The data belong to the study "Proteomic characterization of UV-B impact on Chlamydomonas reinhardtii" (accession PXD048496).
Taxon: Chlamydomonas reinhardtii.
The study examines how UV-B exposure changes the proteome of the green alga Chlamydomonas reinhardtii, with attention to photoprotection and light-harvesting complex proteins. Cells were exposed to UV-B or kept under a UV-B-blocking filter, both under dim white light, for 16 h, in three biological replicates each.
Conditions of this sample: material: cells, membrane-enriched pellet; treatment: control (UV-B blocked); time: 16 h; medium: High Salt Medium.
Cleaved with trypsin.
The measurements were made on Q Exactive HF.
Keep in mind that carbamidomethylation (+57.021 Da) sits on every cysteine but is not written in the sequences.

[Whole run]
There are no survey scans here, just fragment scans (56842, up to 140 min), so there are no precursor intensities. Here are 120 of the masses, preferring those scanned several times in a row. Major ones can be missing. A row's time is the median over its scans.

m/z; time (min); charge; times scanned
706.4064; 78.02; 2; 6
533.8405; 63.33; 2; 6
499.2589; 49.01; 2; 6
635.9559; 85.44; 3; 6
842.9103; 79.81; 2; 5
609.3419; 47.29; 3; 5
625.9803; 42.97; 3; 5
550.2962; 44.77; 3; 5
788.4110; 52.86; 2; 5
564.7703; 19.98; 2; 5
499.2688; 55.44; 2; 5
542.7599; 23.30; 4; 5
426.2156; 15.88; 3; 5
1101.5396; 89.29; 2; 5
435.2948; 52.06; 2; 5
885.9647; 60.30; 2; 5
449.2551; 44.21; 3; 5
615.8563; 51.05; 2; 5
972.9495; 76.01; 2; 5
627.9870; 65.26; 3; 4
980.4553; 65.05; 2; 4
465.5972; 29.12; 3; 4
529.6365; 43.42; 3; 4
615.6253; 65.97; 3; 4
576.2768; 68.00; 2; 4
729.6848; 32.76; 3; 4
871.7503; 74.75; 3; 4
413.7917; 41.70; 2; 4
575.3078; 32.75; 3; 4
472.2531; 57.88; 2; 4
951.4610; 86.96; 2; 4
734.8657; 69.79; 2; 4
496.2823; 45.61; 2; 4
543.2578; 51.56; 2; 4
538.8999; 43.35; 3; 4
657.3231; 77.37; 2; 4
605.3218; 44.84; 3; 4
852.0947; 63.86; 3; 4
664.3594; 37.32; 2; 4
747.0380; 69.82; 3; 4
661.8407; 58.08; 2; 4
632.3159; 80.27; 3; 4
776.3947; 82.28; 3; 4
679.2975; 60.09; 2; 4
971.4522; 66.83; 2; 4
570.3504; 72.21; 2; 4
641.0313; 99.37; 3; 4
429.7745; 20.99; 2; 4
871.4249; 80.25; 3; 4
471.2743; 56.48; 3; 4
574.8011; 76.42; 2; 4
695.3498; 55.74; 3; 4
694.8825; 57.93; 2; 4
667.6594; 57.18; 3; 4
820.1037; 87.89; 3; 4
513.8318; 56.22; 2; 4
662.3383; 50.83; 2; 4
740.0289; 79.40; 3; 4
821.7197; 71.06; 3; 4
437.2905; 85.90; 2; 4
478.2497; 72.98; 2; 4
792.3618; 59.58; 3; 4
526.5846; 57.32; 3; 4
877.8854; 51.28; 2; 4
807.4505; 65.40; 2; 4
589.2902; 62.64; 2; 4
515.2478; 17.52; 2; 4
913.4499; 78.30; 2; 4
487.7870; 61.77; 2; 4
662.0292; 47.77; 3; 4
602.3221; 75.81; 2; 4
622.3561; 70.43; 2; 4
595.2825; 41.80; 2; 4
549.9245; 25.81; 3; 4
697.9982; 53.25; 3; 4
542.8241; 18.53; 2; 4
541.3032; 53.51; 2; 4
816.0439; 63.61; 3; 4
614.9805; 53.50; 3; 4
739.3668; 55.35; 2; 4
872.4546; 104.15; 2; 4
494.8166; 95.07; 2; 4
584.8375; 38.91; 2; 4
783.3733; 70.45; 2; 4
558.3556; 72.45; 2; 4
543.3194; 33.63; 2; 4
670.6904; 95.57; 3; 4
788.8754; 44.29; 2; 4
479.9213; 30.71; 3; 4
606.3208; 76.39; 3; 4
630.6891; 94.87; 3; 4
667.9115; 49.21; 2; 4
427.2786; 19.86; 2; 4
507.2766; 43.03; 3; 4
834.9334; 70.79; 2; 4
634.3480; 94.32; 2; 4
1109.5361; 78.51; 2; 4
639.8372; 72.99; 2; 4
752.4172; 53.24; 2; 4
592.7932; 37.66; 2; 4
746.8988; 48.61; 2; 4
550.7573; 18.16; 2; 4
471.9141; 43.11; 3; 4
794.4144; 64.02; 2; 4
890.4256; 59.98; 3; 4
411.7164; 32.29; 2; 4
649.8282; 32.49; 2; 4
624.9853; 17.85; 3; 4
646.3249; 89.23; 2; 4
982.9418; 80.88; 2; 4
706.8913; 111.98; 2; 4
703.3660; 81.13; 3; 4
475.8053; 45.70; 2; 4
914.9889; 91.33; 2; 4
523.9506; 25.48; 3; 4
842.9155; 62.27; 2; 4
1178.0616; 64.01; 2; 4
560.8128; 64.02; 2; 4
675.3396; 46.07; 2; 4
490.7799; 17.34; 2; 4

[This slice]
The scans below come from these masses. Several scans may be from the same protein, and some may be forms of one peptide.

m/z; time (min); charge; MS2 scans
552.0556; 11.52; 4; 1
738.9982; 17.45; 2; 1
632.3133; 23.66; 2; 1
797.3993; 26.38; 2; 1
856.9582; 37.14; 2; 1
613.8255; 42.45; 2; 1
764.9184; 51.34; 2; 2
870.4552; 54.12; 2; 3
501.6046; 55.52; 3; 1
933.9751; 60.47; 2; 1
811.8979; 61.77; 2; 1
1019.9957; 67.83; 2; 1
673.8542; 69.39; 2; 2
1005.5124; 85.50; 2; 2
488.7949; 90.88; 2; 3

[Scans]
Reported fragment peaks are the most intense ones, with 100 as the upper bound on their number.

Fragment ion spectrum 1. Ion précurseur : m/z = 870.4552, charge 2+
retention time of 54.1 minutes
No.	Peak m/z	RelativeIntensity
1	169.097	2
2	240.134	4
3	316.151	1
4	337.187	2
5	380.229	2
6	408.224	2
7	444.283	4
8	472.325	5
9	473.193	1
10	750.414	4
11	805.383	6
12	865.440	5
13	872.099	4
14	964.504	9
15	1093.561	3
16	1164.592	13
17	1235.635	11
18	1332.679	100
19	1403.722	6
Explained peaks: y(4) (472.325), y(6) (750.414), y(7) (865.440), y(8) (964.504), y(9) (1093.561), y(10) (1164.592), y(11) (1235.635), y(12) (1332.679), y(13) (1403.722), b(2) (169.097), b(4) (337.187), b(5) (408.224), a(5) (380.229), APA internal (240.134)
Interpretation: PAPAAPAAEVDYDALIR
Estimated confidence: confident, 99%
Source protein: ATP-dependent Clp protease proteolytic subunit (CHLRE_07g331500v5, A8IH07)

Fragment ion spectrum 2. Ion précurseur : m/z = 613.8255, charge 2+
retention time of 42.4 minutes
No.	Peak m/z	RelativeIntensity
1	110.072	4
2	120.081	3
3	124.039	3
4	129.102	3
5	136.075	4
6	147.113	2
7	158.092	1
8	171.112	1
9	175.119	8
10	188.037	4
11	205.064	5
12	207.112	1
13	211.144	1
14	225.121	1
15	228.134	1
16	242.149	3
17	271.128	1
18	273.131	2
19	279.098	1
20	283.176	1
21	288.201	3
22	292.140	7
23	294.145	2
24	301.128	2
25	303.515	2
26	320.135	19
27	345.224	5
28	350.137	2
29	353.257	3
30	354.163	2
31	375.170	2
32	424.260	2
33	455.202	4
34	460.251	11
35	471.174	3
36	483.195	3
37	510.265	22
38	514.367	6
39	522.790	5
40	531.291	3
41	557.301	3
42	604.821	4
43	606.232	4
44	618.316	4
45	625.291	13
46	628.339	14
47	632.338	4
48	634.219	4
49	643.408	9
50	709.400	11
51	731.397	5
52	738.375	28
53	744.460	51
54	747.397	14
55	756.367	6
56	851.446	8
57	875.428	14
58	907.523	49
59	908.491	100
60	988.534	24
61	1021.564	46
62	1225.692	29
Explained peaks: y(1) (175.119), y(2) (288.201), y(4) (514.367), y(5) (643.408), y(6) (744.460), y(7) (907.523), y(8)++ (522.790), b(3) (320.135), b(4) (483.195), y(1)-NH3 (158.092), a(3) (292.140), a(4) (455.202), precursor-H2O++ (604.821), Imm-H (110.072), Imm-Y (136.075)
Interpretation: [-17.0265]-QAHYTEILLR
Estimated confidence: probable, 90%
Source protein: Haloacid dehalogenase (CHLRE_06g278117v5, A0A2K3DNW2)

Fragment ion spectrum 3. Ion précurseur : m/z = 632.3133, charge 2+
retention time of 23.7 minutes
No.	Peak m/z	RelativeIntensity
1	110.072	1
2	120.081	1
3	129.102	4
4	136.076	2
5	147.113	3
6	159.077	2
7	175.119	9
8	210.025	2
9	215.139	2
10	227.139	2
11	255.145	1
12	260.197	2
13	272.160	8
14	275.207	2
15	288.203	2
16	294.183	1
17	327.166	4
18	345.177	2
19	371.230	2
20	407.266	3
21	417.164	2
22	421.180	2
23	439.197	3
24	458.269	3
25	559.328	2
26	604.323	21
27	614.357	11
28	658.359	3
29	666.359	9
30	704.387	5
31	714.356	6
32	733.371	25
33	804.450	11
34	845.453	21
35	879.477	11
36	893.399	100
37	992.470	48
Explained peaks: y(1) (175.119), y(2) (288.203), y(5) (604.323), y(6) (733.371), y(7) (893.399), y(8) (992.470), b(2) (159.077), b(3) (272.160), b(4) (371.230)
Interpretation: SALVCEGCVLR
Estimated confidence: confident, 99%
Source protein: Translation initiation factor eIF2B subunit epsilon (CHLRE_12g502200v5, A0A2K3D371)

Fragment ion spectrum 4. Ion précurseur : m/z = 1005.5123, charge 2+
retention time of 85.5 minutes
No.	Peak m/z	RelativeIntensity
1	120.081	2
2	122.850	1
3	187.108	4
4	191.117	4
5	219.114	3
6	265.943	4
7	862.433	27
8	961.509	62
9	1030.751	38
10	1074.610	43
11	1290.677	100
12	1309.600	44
Explained peaks: y(2) (187.108), y(7) (862.433), y(8) (961.509), y(9) (1074.610), y(11) (1290.677), b(2) (219.114), a(2) (191.117), Imm-F (120.081)
Interpretation: AFATTDLDTLVEQYRVPA
Estimated confidence: probable, 90%
Source protein: ATP-dependent Clp protease proteolytic subunit (CHLRE_07g331500v5, A8IH07)

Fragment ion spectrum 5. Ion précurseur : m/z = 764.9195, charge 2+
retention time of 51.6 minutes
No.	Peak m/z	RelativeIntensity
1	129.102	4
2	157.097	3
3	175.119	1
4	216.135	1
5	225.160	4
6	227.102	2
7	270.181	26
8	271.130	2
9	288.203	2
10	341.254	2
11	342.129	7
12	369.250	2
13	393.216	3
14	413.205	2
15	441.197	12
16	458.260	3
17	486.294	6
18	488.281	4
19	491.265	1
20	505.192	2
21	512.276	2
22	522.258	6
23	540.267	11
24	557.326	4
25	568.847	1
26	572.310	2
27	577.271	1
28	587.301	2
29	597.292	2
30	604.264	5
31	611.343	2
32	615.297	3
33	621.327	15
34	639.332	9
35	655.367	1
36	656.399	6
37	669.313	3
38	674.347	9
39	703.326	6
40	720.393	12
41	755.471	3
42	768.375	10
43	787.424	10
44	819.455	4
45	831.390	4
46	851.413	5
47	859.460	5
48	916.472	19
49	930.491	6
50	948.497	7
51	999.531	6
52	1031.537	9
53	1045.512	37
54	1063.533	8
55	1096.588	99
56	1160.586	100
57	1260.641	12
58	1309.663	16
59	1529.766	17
Explained peaks: y(3) (393.216), y(4) (522.258), y(5) (621.327), y(6) (720.393), y(8) (948.497), y(9) (1063.533), y(10) (1160.586), b(2) (157.097), b(3) (270.181), b(4) (369.250), y(4)-CH4SO (458.260), y(5)-CH4SO (557.326), y(6)-CH4SO (656.399), y(8)-H2O (930.491), y(9)-CH4SO (999.531), y(9)-H2O (1045.512), y(10)-CH4SO (1096.588), a(2) (129.102), a(4) (341.254), PDE internal (342.129), VPDE internal (441.197), PDEVV internal (540.267), PDEVVV internal (639.332)
Interpretation: GVLVPDEVVVEM[+15.9949]VK
Estimated confidence: confident, 99%
Source protein: adenylate kinase (CHLRE_12g494850v5, A8JDN2)

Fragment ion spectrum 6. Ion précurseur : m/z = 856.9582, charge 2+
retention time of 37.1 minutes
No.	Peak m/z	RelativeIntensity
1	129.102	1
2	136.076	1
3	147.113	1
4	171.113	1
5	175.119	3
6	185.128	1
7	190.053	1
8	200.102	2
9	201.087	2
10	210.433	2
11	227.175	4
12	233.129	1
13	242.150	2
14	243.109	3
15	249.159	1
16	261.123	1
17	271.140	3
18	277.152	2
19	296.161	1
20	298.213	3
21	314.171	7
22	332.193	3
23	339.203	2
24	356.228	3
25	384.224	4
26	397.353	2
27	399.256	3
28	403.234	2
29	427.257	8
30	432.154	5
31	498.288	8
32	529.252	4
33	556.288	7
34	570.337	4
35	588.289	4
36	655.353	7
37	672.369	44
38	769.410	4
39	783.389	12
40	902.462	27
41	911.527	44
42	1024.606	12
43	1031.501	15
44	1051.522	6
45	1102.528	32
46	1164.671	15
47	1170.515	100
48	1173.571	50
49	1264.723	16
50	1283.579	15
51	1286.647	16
Explained peaks: y(1) (147.113), y(3) (332.193), y(4) (403.234), y(7) (672.369), y(9) (902.462), y(10) (1031.501), y(11) (1102.528), y(12) (1173.571), y(13) (1286.647), b(2) (227.175), b(3) (298.213), b(4) (427.257), y(1)-H2O (129.102), y(7)-NH3 (655.353), y(8)-H2O (783.389), LA internal (185.128), AE internal (201.087), LAE-H2O internal (296.161), LAE internal (314.171)
Interpretation: LLAELAAETEPTAANAK
Estimated confidence: confident, 99%
Source protein: Glutamate-rich WD repeat-containing protein 1 (CHLRE_17g724850v5, A0A2K3CQJ9)

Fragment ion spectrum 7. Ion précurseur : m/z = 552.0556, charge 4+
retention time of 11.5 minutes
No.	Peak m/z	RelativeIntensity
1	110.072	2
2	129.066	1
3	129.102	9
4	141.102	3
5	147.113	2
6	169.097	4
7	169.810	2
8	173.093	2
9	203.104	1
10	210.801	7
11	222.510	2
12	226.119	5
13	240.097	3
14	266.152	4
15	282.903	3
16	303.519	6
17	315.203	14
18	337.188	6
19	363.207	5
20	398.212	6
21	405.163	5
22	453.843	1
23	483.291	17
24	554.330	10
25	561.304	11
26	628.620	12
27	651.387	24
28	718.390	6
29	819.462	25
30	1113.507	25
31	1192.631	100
Explained peaks: y(1) (147.113), y(3) (315.203), y(5) (483.291), y(6) (554.330), y(7) (651.387), y(9) (819.462), b(11)++ (561.304), b(12) (1192.631), b(12)+++ (398.212), y(1)-H2O (129.102), a(2) (173.093), PA-CO internal (141.102), PA internal (169.097), PQ internal (226.119), APP internal (266.152), AAPP internal (337.188)
Interpretation: AEKPQEKPAAAAPPPAPAPAPAK
Estimated confidence: probable, 90%
Source protein: CBM20 domain-containing protein (CHLRE_09g394621v5, A0A2K3DEH1)

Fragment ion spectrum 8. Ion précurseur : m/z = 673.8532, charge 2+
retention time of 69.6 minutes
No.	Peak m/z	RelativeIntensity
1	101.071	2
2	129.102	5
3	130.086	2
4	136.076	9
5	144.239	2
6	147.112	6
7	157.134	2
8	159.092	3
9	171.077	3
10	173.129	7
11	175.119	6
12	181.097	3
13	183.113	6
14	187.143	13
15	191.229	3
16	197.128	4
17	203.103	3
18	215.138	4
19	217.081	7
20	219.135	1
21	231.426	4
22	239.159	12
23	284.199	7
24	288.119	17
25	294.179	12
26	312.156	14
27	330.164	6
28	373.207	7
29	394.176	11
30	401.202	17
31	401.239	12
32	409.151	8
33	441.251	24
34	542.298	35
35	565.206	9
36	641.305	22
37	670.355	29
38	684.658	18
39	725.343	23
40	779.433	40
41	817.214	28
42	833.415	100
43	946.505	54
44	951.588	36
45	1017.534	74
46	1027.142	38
Explained peaks: y(1) (147.112), y(2) (294.179), y(3) (441.251), y(4) (542.298), y(5) (670.355), y(6) (833.415), y(7) (946.505), y(8) (1017.534), b(3) (330.164), b(4) (401.202), y(1)-H2O (129.102), y(1)-NH3 (130.086), b(2)-H2O (183.113), b(3)-H2O (312.156), a(2) (173.129), a(4) (373.207), SE internal (217.081), SEA internal (288.119), Imm-Q (101.071), Imm-Y (136.076)
Interpretation: LSEALYQTFFK
Estimated confidence: confident, 99%
Source protein: Complex III subunit 9 (CHLRE_11g468950v5, A8JC51)

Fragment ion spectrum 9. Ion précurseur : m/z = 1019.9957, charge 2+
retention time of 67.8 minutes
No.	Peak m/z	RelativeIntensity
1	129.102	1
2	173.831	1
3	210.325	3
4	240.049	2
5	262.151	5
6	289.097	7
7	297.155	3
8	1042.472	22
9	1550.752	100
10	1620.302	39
Explained peaks: y(2) (262.151), y(9) (1042.472), y(15) (1550.752), b(3) (289.097)
Interpretation: AGCVVGPGAILSYGCVVDSR isolated at M+2
Estimated confidence: possible, 60%
Source protein: Translation initiation factor eIF2B subunit epsilon (CHLRE_12g502200v5, A0A2K3D371), if the peptide is right

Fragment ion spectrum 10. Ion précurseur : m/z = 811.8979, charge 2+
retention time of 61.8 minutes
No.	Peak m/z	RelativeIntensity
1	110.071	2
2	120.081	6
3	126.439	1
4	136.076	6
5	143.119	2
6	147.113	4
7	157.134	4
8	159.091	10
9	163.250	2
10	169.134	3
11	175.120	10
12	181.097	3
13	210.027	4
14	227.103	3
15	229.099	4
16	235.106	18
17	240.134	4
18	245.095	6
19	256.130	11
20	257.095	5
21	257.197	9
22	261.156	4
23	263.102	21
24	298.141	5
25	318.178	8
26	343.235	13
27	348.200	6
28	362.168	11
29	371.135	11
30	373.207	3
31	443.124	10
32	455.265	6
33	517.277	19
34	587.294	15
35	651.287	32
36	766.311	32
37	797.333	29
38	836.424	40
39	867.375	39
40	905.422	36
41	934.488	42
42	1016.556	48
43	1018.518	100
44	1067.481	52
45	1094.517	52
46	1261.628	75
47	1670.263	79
Explained peaks: y(1) (147.113), y(2) (261.156), y(3) (318.178), y(8) (905.422), y(9) (1018.518), y(12) (1261.628), b(2) (263.102), b(3) (362.168), b(2)-H2O (245.095), a(2) (235.106), Imm-F (120.081)
Interpretation: DFVSGVLSEEELGNK
Estimated confidence: confident, 99%
Source protein: Translation initiation factor eIF2B subunit epsilon (CHLRE_12g502200v5, A0A2K3D371)

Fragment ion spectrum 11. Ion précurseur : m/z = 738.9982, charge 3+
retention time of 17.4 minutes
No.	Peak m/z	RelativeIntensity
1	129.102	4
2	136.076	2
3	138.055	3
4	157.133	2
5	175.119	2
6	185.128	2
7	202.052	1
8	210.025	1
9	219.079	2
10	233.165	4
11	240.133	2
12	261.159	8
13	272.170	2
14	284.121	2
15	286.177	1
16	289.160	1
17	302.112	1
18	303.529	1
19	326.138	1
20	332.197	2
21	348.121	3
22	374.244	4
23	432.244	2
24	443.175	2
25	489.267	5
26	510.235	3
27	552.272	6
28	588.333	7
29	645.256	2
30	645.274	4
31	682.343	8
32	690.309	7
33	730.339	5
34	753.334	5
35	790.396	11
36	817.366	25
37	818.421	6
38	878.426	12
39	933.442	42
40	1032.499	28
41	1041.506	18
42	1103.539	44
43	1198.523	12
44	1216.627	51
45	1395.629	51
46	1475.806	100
Explained peaks: y(4) (432.244), y(5) (489.267), y(6) (588.333), y(8) (790.396), y(13) (1395.629), b(2) (219.079), b(3) (348.121), y(1)-H2O (129.102), Imm-Y (136.076)
Interpretation: AM[+15.9949]EVDEKPTEDYSDVGGLDK isolated at M+1
Estimated confidence: probable, 90%
Source protein: AAA+ ATPase domain-containing protein (CHLRE_10g439150v5, A8IIP7)

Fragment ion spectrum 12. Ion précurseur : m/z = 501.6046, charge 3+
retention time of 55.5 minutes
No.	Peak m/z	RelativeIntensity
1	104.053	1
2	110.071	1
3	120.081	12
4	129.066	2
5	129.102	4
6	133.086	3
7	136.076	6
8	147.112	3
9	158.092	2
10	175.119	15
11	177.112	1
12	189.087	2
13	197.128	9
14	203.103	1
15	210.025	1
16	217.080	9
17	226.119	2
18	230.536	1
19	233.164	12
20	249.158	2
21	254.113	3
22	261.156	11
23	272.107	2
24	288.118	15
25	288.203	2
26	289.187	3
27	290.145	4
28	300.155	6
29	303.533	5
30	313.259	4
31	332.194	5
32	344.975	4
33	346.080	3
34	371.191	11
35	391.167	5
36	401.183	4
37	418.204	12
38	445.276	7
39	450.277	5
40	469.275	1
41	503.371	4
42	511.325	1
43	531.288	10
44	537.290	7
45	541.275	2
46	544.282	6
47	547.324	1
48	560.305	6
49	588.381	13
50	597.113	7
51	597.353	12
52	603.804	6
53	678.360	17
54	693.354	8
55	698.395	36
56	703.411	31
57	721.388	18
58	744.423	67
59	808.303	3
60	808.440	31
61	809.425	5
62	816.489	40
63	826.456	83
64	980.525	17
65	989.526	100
Relative to scan 8, this peptide measures about 156.10 Da heavier. Moved by the same mass: that scan's y(2) to 450.277 (y(3) here), y(3) to 597.353 (y(4) here), y(4) to 698.395 (y(5) here), y(5) to 826.456 (y(6) here), y(6) to 989.526 (y(7) here).
Explained peaks: y(1) (175.119), y(3) (450.277), y(4) (597.353), y(5) (698.395), y(6) (826.456), y(7) (989.526), y(1)-NH3 (158.092), y(6)-H2O (808.440), y(6)-NH3 (809.425), SE-CO internal (189.087), SE internal (217.080), SEA internal (288.118), Imm-F (120.081), Imm-Y (136.076)
Interpretation: LSEALYQTFFKR
Estimated confidence: confident, 99%
Source protein: Complex III subunit 9 (CHLRE_11g468950v5, A8JC51)

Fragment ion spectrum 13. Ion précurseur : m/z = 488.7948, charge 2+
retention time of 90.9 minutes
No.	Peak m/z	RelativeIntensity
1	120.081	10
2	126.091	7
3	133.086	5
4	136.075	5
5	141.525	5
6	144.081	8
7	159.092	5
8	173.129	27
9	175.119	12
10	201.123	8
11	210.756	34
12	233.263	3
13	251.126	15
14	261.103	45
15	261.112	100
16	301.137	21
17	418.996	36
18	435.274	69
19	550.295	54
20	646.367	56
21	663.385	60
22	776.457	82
Explained peaks: y(1) (175.119), y(3) (435.274), y(4) (550.295), y(5) (663.385), y(6) (776.457), b(2) (201.123), y(5)-NH3 (646.367), a(2) (173.129), Imm-F (120.081)
Interpretation: SLLLDLFR
Estimated confidence: confident, 99%
Source protein: Ribosome production factor 2 homolog (CHLRE_03g197000v5, A8IWU0)

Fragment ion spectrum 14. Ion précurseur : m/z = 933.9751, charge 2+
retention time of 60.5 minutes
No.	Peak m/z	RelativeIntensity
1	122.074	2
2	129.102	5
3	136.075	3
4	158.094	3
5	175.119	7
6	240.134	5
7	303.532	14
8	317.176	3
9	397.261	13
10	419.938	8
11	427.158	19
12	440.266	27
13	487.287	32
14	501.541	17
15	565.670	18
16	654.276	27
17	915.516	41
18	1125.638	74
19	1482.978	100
Explained peaks: y(1) (175.119), y(4) (440.266), y(8) (915.516), y(10) (1125.638), b(3) (427.158), y(1)-NH3 (158.094)
Interpretation: [-17.0265]-QEWVESPLPQHLPAPR
Estimated confidence: probable, 90%
Source protein: Importin N-terminal domain-containing protein (CHLRE_02g084650v5, A0A2K3E0S6)

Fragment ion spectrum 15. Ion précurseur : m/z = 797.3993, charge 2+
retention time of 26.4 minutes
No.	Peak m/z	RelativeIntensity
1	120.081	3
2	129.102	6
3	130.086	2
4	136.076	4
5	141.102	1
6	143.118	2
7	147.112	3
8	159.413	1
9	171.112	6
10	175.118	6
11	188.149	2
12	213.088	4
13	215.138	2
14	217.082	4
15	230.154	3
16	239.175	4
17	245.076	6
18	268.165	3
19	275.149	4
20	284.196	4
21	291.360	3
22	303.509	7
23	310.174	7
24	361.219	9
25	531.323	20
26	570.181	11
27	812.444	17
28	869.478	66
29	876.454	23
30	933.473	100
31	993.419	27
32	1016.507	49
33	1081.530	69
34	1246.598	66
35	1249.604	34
Explained peaks: y(1) (175.118), y(3) (361.219), y(5) (531.323), y(8) (876.454), y(9) (933.473), b(2) (171.112), b(3) (284.196), y(9)-CH4SO (869.478), y(12)-CH4SO (1246.598), a(2) (143.118)
Interpretation: VALTEM[+15.9949]GPTM[+15.9949]GLSVR
Estimated confidence: confident, 99%
Source protein: Ribosome production factor 2 homolog (CHLRE_03g197000v5, A8IWU0)

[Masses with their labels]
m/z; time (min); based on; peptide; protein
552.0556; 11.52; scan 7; AEKPQEKPAAAAPPPAPAPAPAK; CBM20 domain-containing protein (A0A2K3DEH1)
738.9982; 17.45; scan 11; AM[+15.9949]EVDEKPTEDYSDVGGLDK isolated at M+1; AAA+ ATPase domain-containing protein (A8IIP7)
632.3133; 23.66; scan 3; SALVCEGCVLR; Translation initiation factor eIF2B subunit epsilon (A0A2K3D371)
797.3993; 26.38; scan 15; VALTEM[+15.9949]GPTM[+15.9949]GLSVR; Ribosome production factor 2 homolog (A8IWU0)
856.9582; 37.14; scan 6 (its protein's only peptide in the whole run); LLAELAAETEPTAANAK; Glutamate-rich WD repeat-containing protein 1 (A0A2K3CQJ9) (rests on one peptide)
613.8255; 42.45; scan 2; [-17.0265]-QAHYTEILLR; Haloacid dehalogenase (A0A2K3DNW2)
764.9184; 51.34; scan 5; GVLVPDEVVVEM[+15.9949]VK; adenylate kinase (A8JDN2)
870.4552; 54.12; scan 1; PAPAAPAAEVDYDALIR; ATP-dependent Clp protease proteolytic subunit (A8IH07)
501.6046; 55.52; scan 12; LSEALYQTFFKR; Complex III subunit 9 (A8JC51)
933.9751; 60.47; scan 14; [-17.0265]-QEWVESPLPQHLPAPR; Importin N-terminal domain-containing protein (A0A2K3E0S6)
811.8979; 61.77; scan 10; DFVSGVLSEEELGNK; Translation initiation factor eIF2B subunit epsilon (A0A2K3D371)
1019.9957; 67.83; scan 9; AGCVVGPGAILSYGCVVDSR isolated at M+2 (uncertain); Translation initiation factor eIF2B subunit epsilon (A0A2K3D371), if the peptide is right
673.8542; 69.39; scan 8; LSEALYQTFFK; Complex III subunit 9 (A8JC51)
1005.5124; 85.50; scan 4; AFATTDLDTLVEQYRVPA; ATP-dependent Clp protease proteolytic subunit (A8IH07)
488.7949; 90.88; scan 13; SLLLDLFR; Ribosome production factor 2 homolog (A8IWU0)

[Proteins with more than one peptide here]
- Scans 1 and 4: 2 peptides of ATP-dependent Clp protease proteolytic subunit (CHLRE_07g331500v5, A8IH07). These scans cover residues 373-389 and 398-415 of its 415 residues.
- Scans 3 and 10: 2 peptides of Translation initiation factor eIF2B subunit epsilon (CHLRE_12g502200v5, A0A2K3D371). These scans cover residues 250-264 and 395-405 of its 828 residues. Scan 9 may belong here too.
- Scans 8 and 12: 2 peptides of Complex III subunit 9 (CHLRE_11g468950v5, A8JC51). These scans cover residues 5-16 of its 60 residues.
- Scans 13 and 15: 2 peptides of Ribosome production factor 2 homolog (CHLRE_03g197000v5, A8IWU0). These scans cover residues 175-182 and 227-241 of its 330 residues.